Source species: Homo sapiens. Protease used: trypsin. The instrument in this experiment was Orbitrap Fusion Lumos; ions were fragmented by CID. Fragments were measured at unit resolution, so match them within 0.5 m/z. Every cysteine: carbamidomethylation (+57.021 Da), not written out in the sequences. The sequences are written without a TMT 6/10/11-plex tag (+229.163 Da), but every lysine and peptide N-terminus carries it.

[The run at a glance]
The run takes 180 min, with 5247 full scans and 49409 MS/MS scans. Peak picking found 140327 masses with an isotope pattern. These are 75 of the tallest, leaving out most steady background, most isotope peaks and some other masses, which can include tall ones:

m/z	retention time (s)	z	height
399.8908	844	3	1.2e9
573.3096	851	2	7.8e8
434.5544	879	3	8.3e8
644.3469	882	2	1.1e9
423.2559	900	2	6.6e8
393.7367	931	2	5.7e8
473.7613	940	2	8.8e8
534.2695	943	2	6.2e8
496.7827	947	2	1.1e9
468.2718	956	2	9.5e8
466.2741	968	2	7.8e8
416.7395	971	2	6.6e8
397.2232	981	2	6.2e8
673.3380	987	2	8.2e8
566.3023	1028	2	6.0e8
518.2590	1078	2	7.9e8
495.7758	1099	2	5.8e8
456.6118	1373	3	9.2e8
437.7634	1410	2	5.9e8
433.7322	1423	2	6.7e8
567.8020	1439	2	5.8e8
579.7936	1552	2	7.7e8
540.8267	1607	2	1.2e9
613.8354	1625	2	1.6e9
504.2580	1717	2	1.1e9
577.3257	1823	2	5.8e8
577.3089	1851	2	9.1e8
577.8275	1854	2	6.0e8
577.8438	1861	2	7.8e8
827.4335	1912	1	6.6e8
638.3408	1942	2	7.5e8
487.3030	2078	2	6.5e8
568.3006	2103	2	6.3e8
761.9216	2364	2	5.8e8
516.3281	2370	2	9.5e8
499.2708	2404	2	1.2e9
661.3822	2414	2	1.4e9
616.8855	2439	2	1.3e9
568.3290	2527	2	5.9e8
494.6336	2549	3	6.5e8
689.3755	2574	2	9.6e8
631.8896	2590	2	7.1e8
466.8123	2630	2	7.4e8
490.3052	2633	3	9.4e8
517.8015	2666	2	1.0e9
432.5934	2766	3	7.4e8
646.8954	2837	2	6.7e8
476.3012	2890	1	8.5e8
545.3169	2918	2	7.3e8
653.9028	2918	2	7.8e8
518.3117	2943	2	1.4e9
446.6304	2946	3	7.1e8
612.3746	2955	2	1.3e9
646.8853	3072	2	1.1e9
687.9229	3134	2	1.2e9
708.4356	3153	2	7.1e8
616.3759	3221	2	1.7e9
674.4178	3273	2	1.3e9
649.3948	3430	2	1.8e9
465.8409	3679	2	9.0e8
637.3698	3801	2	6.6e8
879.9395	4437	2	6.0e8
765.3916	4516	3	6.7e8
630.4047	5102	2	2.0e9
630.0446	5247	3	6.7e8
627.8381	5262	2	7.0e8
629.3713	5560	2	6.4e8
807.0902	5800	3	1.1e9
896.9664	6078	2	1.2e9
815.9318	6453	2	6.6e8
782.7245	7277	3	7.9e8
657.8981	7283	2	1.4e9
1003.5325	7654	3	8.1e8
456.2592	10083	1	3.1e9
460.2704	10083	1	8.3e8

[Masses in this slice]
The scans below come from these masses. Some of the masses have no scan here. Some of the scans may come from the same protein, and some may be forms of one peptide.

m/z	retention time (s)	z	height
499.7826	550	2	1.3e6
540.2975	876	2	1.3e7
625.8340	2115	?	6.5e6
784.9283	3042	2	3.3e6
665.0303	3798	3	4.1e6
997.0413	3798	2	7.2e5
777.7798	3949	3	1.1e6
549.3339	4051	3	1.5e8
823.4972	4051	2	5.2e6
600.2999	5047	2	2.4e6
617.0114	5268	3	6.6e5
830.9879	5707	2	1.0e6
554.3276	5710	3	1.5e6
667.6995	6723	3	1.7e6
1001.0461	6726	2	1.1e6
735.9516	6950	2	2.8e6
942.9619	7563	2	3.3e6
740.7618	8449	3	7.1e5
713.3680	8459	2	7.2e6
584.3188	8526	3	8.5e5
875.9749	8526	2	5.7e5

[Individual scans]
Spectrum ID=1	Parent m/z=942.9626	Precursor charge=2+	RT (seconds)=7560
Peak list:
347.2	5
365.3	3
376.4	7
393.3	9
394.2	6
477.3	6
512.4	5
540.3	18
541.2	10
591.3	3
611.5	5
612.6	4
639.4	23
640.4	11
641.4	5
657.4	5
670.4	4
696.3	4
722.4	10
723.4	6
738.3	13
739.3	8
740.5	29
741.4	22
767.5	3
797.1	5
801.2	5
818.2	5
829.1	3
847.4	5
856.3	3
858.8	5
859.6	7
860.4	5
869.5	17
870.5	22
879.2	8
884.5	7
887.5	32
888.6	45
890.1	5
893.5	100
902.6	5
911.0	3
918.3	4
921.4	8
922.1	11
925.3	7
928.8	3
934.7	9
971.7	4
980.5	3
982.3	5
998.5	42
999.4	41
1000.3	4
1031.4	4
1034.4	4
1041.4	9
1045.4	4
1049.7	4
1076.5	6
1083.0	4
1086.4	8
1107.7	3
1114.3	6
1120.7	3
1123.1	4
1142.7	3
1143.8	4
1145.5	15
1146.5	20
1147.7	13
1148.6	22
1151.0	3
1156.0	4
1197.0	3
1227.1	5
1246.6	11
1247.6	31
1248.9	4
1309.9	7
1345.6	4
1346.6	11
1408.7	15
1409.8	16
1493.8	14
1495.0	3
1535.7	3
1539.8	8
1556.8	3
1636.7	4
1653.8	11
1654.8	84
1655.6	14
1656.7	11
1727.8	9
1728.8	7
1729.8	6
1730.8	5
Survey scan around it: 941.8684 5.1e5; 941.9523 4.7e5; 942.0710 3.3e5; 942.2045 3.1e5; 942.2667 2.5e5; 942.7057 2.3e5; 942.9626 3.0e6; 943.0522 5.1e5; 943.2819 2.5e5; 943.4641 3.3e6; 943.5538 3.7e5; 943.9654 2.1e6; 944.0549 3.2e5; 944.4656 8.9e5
Best candidate: no confident match

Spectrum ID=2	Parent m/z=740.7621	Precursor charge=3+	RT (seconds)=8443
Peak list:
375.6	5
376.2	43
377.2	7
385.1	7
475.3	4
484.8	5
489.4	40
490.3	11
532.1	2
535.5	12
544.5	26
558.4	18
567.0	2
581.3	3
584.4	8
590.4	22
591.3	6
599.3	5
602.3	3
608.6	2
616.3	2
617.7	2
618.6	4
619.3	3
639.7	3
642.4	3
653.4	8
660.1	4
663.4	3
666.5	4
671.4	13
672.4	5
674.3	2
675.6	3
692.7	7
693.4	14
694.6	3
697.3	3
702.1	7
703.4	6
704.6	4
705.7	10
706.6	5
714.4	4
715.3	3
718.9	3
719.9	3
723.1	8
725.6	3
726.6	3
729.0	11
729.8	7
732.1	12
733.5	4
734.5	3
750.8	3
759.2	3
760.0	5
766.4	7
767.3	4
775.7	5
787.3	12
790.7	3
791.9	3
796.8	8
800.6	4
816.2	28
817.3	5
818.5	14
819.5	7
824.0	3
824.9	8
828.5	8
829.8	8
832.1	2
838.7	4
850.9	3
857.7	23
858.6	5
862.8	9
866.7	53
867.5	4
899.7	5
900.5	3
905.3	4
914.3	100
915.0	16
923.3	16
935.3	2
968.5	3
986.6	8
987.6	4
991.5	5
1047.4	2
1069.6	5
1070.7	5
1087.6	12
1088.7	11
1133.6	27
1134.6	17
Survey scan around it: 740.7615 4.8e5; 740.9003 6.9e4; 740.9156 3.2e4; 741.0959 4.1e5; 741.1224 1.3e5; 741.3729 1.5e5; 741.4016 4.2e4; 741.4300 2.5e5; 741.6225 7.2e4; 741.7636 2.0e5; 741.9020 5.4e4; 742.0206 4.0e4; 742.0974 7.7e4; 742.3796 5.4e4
Best candidate: AIGLSPMSFPTADLTLK 99%
Protein: Protein PRRC2B (PRRC2B, Q5JSZ5)
Peak labels:
376.2 y1
489.4 y2
590.4 y3
703.4 y4
818.5 y5
1087.6 y8
544.5 y8++
584.4 b4
671.4 b5
986.6 b8
1133.6 b9
816.2 b14++
866.7 b15++
923.3 b16++
535.5 y8-H2O++
558.4 b9-H2O++
914.3 b16-H2O++
377.2 y1 iso1
490.3 y2 iso1
591.3 y3 iso1
672.4 b5 iso1
819.5 y5 iso1
987.6 b8 iso1
1134.6 b9 iso1

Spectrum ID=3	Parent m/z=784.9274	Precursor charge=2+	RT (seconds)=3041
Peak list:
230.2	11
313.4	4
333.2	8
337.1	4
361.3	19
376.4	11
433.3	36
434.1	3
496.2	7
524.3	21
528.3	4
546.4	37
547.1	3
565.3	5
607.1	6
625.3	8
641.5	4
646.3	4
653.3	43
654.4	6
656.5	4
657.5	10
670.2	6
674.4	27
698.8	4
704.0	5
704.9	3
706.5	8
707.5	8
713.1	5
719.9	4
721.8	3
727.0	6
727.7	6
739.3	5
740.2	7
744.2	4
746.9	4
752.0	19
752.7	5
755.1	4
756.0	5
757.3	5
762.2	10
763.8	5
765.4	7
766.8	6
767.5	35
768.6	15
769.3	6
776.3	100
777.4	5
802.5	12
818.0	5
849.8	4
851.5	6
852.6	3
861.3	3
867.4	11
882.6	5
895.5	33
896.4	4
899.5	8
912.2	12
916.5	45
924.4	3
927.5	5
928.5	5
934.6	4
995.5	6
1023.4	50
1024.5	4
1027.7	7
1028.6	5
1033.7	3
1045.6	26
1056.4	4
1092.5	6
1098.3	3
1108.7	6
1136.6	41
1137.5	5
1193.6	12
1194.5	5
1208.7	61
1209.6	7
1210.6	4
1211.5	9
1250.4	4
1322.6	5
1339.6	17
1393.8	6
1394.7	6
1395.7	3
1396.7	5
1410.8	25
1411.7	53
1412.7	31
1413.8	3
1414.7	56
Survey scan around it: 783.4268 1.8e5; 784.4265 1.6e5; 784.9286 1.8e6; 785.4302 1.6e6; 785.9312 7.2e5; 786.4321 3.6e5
Best candidate: MYENQQLGK 99%
Protein: Unconventional myosin-IXb (MYO9B, Q13459)
Peak labels:
376.4 y1
433.3 y2
546.4 y3
674.4 y4
802.5 y5
916.5 y6
1045.6 y7
1208.7 y8
361.3 b1
524.3 b2
653.3 b3
767.5 b4
895.5 b5
1023.4 b6
1136.6 b7
1193.6 b8
657.5 y4-NH3
899.5 y6-NH3
1027.7 y7-H2O
333.2 a1
496.2 a2
625.3 a3
867.4 a5
995.5 a6
776.3 prec-H2O++
654.4 b3 iso1
768.6 b4 iso1
896.4 b5 iso1
1024.5 b6 iso1
1137.5 b7 iso1
1194.5 b8 iso1
1209.6 y8 iso1

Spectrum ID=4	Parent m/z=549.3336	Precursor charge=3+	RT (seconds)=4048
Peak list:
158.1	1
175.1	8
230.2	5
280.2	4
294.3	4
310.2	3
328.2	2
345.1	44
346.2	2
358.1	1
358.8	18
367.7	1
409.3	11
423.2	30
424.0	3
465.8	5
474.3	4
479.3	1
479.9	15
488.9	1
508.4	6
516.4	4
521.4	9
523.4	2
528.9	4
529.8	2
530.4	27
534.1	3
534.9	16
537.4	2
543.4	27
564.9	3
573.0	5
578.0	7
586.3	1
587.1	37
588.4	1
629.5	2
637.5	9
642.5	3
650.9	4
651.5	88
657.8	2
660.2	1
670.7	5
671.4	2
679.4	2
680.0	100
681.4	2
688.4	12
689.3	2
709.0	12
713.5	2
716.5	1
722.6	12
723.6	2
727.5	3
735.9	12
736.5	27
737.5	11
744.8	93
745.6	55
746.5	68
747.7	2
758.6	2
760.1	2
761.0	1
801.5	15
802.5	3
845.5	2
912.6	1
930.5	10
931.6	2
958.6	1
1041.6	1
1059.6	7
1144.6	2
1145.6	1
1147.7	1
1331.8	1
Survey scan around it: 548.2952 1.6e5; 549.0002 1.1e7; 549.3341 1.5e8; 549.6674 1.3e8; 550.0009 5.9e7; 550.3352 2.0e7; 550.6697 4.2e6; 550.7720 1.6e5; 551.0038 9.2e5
Best candidate: KEELTLEGIR 99%
Protein: Eukaryotic initiation factor 4A-I (EIF4A1, P60842)
Peak labels:
175.1 y1
345.1 y3
474.3 y4
801.5 y7
930.5 y8
465.8 y8++
358.8 b2++
423.2 b3++
479.9 b4++
587.1 b6++
651.5 b7++
680.0 b8++
736.5 b9++
328.2 y3-NH3
578.0 b6-H2O++
642.5 b7-H2O++
727.5 b9-H2O++
521.4 b5-H2O++ or y9-H2O++
530.4 y9++ or b5++
688.4 y6 or a2
543.4 prec-H2O+++
802.5 y7 iso1
931.6 y8 iso1

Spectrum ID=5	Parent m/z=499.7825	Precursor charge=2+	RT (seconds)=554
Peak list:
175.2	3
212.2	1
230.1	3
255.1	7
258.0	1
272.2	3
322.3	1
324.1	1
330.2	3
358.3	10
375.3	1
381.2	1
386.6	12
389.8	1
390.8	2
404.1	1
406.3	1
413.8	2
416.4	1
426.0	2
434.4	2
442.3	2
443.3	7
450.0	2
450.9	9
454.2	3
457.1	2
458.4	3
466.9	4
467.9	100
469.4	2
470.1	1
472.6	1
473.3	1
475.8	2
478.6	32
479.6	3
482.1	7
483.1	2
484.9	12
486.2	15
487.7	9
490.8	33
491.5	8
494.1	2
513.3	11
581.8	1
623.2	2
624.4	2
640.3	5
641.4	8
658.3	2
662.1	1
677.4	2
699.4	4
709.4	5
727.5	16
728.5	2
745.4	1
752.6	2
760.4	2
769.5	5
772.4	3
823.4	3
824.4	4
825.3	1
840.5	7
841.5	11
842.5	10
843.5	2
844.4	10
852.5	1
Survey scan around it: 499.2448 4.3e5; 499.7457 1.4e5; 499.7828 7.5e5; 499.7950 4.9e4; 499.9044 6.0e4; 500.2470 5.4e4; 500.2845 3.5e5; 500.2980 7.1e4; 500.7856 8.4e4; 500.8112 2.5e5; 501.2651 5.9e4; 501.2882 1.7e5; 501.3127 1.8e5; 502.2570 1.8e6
Best candidate: QQPGSPR 98%
Protein: Retinoblastoma-like protein 1 (RBL1, P28749)
Peak labels:
175.2 y1
272.2 y2
513.3 y5
641.4 y6
358.3 b1
486.2 b2
640.3 b4
727.5 b5
824.4 b6
255.1 y2-NH3
709.4 b5-H2O
330.2 a1
458.4 a2
699.4 a5
490.8 prec-H2O++
728.5 b5 iso1
825.3 b6 iso1

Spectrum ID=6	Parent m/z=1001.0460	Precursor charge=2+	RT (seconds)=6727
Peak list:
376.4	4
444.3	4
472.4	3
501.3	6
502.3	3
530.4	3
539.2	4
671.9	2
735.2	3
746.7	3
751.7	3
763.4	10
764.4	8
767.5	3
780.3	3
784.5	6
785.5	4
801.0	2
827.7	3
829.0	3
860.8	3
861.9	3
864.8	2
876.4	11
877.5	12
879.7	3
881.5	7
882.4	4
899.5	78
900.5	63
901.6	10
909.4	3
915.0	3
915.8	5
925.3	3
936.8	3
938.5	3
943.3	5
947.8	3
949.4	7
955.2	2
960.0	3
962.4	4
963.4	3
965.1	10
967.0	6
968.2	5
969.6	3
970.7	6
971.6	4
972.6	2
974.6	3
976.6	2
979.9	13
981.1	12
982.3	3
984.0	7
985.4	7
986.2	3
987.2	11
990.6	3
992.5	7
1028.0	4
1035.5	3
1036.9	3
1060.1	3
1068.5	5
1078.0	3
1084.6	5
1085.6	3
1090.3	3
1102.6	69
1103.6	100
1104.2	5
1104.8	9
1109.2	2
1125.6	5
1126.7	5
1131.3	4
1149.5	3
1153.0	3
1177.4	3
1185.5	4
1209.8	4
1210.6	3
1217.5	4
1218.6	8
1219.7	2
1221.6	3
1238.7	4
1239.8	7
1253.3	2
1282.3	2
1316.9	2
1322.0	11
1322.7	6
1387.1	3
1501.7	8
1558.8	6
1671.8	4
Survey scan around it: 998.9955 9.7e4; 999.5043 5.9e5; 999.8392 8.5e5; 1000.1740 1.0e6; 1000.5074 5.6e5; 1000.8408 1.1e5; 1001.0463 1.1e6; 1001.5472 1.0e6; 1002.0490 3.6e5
Best candidate: TLGPSVDPEIPSFSGLR 90%
Protein: DnaJ homolog subfamily C member 14 (DNAJC14, Q6Y2X3)
Peak labels:
763.4 y7
876.4 y8
1102.6 y10
1217.5 y11
444.3 b2
501.3 b3
784.5 b6
899.5 b7
1125.6 b9
1238.7 b10
1084.6 y10-H2O
881.5 b7-H2O
785.5 b6 iso1
882.4 b7-H2O iso1

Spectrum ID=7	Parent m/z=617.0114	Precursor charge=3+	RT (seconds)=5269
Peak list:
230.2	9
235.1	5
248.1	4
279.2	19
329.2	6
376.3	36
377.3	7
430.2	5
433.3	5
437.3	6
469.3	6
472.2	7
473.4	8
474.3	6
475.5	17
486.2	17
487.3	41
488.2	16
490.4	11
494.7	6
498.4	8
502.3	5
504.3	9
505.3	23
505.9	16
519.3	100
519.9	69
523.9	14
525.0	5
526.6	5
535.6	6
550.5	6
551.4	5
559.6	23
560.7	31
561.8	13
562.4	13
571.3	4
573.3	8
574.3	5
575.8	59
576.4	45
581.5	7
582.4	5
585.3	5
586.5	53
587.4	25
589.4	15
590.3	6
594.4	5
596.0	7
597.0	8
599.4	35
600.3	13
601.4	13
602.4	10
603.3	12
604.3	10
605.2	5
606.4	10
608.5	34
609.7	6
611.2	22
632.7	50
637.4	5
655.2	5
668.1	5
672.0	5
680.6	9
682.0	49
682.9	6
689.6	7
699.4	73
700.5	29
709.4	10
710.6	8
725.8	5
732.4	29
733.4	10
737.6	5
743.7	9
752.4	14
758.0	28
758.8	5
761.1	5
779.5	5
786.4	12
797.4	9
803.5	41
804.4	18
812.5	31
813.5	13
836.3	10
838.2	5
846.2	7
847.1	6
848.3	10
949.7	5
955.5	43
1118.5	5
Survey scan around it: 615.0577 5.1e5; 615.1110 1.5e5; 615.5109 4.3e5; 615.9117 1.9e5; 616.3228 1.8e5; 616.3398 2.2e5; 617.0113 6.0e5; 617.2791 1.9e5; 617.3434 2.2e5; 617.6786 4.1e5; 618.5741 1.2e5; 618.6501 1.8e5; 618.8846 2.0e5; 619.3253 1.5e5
Best candidate: LQ[Deamidated]MEAPHIIVGTPGR 95%
Protein: Eukaryotic initiation factor 4A-I (EIF4A1, P60842)
Peak labels:
329.2 y3
430.2 y4
487.3 y5
586.5 y6
699.4 y7
812.5 y8
949.7 y9
475.5 y9++
523.9 y10++
559.6 y11++
689.6 y13++
472.2 b2
603.3 b3
732.4 b4
803.5 b5
519.3 b7++
575.8 b8++
632.7 b9++
682.0 b10++
761.1 b12++
838.2 b14++
469.3 y5-H2O
585.3 b3-H2O
786.4 b5-NH3
611.2 prec-H2O+++
488.2 y5 iso1
587.4 y6 iso1
700.5 y7 iso1
733.4 b4 iso1
804.4 b5 iso1
813.5 y8 iso1

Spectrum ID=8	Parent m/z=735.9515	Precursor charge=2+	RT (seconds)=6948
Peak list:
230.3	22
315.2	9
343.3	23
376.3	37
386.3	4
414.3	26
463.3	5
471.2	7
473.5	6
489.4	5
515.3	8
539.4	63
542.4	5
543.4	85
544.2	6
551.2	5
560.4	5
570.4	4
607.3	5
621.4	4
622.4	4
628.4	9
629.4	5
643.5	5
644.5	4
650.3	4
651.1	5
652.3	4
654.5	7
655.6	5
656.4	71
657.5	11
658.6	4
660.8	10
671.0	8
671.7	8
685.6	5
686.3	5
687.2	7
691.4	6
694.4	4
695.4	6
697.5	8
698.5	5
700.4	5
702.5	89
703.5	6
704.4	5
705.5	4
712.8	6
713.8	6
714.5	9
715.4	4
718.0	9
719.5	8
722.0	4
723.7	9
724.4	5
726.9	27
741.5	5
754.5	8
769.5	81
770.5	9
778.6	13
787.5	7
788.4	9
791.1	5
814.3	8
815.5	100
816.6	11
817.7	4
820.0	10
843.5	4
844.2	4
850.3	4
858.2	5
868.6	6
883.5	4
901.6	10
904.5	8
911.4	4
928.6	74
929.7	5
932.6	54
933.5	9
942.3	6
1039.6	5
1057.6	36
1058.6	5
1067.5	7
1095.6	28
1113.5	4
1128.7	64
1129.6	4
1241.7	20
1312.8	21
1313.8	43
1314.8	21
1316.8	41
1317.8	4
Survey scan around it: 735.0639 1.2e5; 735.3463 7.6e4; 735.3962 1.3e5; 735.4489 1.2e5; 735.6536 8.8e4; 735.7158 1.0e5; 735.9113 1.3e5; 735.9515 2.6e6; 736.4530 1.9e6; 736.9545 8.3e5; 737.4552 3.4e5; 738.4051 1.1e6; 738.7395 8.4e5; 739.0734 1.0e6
Best candidate: LAEILYYK 99%
Protein: Retinoblastoma-like protein 1 (RBL1, P28749)
Peak labels:
376.3 y1
539.4 y2
702.5 y3
815.5 y4
928.6 y5
1057.6 y6
1128.7 y7
343.3 b1
414.3 b2
543.4 b3
656.4 b4
769.5 b5
932.6 b6
1095.6 b7
1039.6 y6-H2O
315.2 a1
386.3 a2
515.3 a3
741.5 a5
904.5 a6
726.9 prec-H2O++
544.2 b3 iso1
657.5 b4 iso1
703.5 y3 iso1
770.5 b5 iso1
816.6 y4 iso1
929.7 y5 iso1
933.5 b6 iso1
1058.6 y6 iso1
1129.6 y7 iso1

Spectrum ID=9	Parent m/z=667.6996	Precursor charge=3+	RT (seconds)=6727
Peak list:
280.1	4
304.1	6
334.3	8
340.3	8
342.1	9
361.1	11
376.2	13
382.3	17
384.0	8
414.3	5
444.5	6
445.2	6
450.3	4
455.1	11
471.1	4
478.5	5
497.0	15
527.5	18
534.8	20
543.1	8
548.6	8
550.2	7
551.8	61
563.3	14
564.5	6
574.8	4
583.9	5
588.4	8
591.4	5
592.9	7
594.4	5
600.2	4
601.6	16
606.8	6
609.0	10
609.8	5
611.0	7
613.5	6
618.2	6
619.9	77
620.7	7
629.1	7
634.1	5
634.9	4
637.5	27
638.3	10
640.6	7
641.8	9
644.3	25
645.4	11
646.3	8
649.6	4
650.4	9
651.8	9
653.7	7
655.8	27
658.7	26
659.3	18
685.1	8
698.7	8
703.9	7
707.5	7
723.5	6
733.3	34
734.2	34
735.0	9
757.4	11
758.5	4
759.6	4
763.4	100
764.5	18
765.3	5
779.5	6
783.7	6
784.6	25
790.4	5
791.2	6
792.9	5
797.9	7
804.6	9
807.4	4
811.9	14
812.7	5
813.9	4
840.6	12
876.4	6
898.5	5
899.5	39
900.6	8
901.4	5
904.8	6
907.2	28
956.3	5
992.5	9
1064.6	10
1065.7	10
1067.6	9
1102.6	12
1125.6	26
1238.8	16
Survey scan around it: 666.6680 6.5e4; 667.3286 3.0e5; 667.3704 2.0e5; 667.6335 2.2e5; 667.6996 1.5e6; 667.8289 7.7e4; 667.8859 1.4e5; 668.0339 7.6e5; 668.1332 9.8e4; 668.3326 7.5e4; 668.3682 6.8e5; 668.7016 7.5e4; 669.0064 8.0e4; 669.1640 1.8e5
Same neutral mass as scan 6, at another charge and at about the same time. The peaks in common include that scan's b2, b6, b7, b9, b10, y7 and y10.
Best candidate: TLGPSVDPEIPSFSGLR 90%
Protein: DnaJ homolog subfamily C member 14 (DNAJC14, Q6Y2X3)
Peak labels:
763.4 y7
382.3 y7++
1102.6 y10
551.8 y10++
779.5 y15++
444.5 b2
784.6 b6
899.5 b7
1125.6 b9
563.3 b9++
1238.8 b10
619.9 b10++
414.3 y4-H2O
659.3 y12++ or b11-H2O++
764.5 y7 iso1
900.6 b7 iso1

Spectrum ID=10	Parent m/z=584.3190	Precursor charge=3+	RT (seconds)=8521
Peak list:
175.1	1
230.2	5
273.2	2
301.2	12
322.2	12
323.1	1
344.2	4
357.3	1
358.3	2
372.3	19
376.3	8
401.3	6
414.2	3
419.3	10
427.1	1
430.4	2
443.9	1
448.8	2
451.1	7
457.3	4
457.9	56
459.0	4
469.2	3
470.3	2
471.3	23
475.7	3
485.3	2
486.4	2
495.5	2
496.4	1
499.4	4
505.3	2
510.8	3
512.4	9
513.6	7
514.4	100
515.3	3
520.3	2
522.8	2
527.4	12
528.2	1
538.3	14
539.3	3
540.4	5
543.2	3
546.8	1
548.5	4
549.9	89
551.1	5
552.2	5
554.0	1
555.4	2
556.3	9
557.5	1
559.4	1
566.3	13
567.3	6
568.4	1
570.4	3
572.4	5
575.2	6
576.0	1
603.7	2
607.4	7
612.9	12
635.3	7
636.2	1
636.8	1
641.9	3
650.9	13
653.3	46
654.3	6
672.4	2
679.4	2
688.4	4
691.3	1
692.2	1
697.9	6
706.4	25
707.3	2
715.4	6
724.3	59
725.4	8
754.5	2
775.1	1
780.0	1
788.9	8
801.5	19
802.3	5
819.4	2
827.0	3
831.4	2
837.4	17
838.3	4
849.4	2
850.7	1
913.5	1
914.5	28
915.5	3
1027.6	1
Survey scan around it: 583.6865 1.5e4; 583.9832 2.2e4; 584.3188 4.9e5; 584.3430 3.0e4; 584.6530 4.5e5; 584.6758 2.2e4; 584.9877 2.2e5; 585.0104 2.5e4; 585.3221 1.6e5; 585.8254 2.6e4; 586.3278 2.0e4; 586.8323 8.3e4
Best candidate: TIVEELLADSEFR 99%
Protein: Deoxynucleotidyltransferase terminal-interacting protein 2 (DNTTIP2, Q5QJE6)
Peak labels:
322.2 y2
451.1 y3
538.3 y4
653.3 y5
724.3 y6
837.4 y7
419.3 y7++
475.7 y8++
540.4 y9++
801.5 b5
914.5 b6
457.9 b6++
514.4 b7++
549.9 b8++
607.4 b9++
650.9 b10++
715.4 b11++
788.9 b12++
520.3 y4-H2O
635.3 y5-H2O
706.4 b11-H2O++ or y6-H2O
539.3 y4 iso1
636.2 y5-H2O iso1
725.4 y6 iso1
802.3 b5 iso1
838.3 y7 iso1
915.5 b6 iso1

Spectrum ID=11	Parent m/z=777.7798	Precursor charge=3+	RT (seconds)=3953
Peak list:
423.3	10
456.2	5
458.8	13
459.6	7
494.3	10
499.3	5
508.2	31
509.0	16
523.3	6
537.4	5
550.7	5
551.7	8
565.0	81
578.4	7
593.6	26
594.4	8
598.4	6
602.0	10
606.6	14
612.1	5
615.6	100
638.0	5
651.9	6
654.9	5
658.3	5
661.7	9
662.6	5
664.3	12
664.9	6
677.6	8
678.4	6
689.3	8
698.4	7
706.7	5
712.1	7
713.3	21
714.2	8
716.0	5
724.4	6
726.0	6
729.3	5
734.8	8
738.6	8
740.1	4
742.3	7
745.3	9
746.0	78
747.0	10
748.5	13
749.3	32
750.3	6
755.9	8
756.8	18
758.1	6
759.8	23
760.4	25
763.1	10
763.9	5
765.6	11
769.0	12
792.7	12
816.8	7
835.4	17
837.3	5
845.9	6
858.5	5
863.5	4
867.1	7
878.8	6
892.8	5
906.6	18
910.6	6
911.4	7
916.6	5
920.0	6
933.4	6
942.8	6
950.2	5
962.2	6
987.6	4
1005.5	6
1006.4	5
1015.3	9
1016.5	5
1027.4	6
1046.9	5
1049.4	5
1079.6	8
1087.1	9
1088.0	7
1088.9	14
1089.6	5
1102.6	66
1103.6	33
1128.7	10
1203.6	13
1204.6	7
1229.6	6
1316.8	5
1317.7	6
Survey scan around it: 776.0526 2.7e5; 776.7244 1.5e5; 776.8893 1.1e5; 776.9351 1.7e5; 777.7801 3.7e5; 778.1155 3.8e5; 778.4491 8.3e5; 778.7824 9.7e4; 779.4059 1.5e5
Best candidate: EKEAVITPVASATQSVSR 99%
Protein: Retinoblastoma-like protein 1 (RBL1, P28749)
Peak labels:
677.6 y6
748.5 y7
835.4 y8
906.6 y9
1005.5 y10
1102.6 y11
551.7 y11++
1203.6 y12
1316.8 y13
423.3 b3++
916.6 b4
458.8 b4++
508.2 b5++
1128.7 b6
565.0 b6++
615.6 b7++
664.3 b8++
749.3 b10++
792.7 b11++
494.3 y10-H2O++
1103.6 y11 iso1
1204.6 y12 iso1

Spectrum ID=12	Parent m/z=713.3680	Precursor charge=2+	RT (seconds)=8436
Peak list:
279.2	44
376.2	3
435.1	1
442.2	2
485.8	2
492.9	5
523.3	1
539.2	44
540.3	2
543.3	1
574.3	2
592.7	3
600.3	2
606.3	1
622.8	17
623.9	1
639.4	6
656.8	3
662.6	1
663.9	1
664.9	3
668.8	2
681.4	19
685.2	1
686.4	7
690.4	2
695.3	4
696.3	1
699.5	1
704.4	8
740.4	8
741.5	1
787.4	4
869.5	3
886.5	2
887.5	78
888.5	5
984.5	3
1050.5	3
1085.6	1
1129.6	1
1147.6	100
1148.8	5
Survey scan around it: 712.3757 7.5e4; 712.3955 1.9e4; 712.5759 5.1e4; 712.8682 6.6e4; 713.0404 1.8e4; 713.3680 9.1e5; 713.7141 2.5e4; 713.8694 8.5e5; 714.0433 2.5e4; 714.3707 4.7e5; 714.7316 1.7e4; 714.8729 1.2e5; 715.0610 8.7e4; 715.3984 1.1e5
Best candidate: YFVTFPYPY 99%
Protein: Leucine--tRNA ligase, cytoplasmic (LARS1, Q9P2J5)
Peak labels:
279.2 y2
442.2 y3
539.2 y4
686.4 y5
787.4 y6
639.4 b3
740.4 b4
887.5 b5
984.5 b6
1147.6 b7
869.5 b5-H2O
1129.6 b7-H2O
704.4 prec-H2O++
741.5 b4 iso1
888.5 b5 iso1
1148.8 b7 iso1

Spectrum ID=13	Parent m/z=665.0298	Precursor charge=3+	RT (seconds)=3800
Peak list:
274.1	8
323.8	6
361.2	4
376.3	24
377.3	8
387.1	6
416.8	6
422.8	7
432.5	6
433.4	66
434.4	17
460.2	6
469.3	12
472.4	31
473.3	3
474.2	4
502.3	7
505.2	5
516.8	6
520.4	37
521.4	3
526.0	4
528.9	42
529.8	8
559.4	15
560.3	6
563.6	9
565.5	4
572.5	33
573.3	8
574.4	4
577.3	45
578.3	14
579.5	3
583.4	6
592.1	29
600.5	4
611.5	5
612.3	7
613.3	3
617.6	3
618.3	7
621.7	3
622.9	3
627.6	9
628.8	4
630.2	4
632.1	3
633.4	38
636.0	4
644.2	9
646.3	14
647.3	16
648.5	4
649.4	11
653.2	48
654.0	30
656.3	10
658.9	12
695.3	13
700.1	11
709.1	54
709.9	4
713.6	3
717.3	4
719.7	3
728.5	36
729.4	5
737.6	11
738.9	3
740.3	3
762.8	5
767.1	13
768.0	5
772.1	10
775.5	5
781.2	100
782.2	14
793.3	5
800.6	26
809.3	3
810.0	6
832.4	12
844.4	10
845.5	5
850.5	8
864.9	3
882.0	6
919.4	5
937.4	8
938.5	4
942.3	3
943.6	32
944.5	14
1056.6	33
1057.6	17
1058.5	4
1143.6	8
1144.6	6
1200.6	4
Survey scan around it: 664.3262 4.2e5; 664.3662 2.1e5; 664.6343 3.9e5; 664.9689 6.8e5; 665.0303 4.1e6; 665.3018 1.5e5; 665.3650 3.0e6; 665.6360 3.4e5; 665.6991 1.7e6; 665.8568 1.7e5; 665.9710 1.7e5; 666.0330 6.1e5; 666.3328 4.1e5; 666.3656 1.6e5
Best candidate: VNQCIVISGESGSGK 99%
Protein: Unconventional myosin-IXb (MYO9B, Q13459)
Peak labels:
376.3 y1
433.4 y2
520.4 y3
577.3 y4
850.5 y7
937.4 y8
469.3 y8++
526.0 y9++
844.4 b5
943.6 b6
472.4 b6++
1056.6 b7
528.9 b7++
1143.6 b8
572.5 b8++
709.1 b11++
737.6 b12++
781.2 b13++
502.3 y3-H2O
559.4 y4-H2O
646.3 y5-H2O
647.3 y5-NH3
775.5 y6-H2O
767.1 y13-H2O++
563.6 b8-H2O++
592.1 b9-H2O++
656.3 b10-H2O++
700.1 b11-H2O++
728.5 b12-H2O++
772.1 b13-H2O++
800.6 b14-H2O++
377.3 y1 iso1
434.4 y2 iso1
521.4 y3 iso1
560.3 y4-H2O iso1
578.3 y4 iso1
648.5 y5-NH3 iso1
845.5 b5 iso1
938.5 y8 iso1
944.5 b6 iso1
1057.6 b7 iso1
1144.6 b8 iso1

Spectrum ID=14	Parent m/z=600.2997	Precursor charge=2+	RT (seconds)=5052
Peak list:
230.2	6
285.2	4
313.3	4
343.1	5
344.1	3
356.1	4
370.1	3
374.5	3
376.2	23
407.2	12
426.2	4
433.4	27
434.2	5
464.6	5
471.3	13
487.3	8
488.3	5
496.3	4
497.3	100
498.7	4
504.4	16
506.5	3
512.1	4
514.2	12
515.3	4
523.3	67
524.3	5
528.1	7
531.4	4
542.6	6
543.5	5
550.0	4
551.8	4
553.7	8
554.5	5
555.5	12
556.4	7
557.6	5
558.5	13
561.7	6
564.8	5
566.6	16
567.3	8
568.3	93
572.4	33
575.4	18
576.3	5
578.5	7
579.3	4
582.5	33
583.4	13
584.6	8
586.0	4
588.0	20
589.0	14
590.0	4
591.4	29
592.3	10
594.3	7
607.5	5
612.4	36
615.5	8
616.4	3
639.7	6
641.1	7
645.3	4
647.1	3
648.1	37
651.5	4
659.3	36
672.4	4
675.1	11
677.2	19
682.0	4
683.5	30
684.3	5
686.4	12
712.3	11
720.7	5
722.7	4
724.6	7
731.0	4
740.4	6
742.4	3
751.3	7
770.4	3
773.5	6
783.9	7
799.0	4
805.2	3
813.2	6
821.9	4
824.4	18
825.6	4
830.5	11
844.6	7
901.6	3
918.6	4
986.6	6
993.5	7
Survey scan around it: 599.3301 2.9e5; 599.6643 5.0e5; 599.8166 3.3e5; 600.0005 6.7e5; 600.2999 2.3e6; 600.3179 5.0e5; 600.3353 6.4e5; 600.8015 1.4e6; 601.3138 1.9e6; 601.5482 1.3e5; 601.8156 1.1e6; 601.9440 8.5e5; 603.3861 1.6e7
Best candidate: none found

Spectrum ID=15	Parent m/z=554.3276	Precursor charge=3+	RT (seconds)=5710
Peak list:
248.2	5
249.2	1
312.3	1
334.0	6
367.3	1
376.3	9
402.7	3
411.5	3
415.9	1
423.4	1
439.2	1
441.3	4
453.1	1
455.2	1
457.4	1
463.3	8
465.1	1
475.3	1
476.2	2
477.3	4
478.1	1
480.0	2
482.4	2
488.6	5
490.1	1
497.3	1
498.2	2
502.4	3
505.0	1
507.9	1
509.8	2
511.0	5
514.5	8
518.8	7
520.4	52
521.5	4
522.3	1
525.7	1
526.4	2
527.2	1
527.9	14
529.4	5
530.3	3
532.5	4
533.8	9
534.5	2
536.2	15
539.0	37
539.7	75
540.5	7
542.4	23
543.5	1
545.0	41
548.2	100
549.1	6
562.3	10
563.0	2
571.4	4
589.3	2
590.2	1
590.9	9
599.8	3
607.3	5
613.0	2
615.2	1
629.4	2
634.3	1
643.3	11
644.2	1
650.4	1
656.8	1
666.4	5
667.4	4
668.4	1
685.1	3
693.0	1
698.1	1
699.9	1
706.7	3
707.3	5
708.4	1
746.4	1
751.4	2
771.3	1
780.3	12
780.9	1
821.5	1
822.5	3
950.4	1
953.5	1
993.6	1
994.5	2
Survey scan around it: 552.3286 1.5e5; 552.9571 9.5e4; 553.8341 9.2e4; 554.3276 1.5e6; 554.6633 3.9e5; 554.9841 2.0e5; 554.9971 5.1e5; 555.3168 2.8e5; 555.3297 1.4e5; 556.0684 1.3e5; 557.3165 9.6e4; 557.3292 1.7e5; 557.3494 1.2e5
Best candidate: IPLPTAMTSGSK 99%
Protein: Transmembrane protein 131 (TMEM131, Q92545)
Peak labels:
376.3 y1
463.3 y2
520.4 y3
607.3 y4
751.4 b5
822.5 b6
527.9 b8++
571.4 b9++
643.3 b11++
502.4 y3-H2O
562.3 b9-H2O++
590.9 b10-H2O++
548.2 prec-H2O+++
521.5 y3 iso1

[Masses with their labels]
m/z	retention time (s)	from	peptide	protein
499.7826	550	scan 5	QQPGSPR	RBL1
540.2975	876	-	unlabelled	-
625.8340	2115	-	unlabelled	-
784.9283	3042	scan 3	MYENQQLGK	MYO9B
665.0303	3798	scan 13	VNQCIVISGESGSGK	MYO9B
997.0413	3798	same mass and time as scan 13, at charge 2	VNQCIVISGESGSGK	MYO9B
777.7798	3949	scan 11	EKEAVITPVASATQSVSR	RBL1
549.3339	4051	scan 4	KEELTLEGIR	EIF4A1
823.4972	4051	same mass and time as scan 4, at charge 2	KEELTLEGIR	EIF4A1
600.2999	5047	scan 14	unlabelled	-
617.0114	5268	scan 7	LQ[Deamidated]MEAPHIIVGTPGR	EIF4A1
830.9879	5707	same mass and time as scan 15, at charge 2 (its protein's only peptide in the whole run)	IPLPTAMTSGSK	TMEM131 (rests on one peptide)
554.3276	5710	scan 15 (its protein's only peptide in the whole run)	IPLPTAMTSGSK	TMEM131 (rests on one peptide)
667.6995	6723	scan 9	TLGPSVDPEIPSFSGLR	DNAJC14
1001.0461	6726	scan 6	TLGPSVDPEIPSFSGLR	DNAJC14
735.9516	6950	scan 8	LAEILYYK	RBL1
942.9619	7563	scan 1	unlabelled	-
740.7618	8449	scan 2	AIGLSPMSFPTADLTLK	PRRC2B
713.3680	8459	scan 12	YFVTFPYPY	LARS1
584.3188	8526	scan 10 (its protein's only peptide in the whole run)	TIVEELLADSEFR	DNTTIP2 (rests on one peptide)
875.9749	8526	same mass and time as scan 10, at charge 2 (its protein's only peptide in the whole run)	TIVEELLADSEFR	DNTTIP2 (rests on one peptide)

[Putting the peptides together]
- Scans 3 and 13: 2 peptides of Unconventional myosin-IXb (MYO9B, Q13459). These scans cover residues 202-210 and 231-245 of its 2157 residues.
- Scans 4 and 7: 2 peptides of Eukaryotic initiation factor 4A-I (EIF4A1, P60842). These scans cover residues 147-161 and 238-247 of its 406 residues.
- Scans 5, 8 and 11: 3 peptides of Retinoblastoma-like protein 1 (RBL1, P28749). These scans cover residues 379-396, 463-470 and 971-977 of its 1068 residues.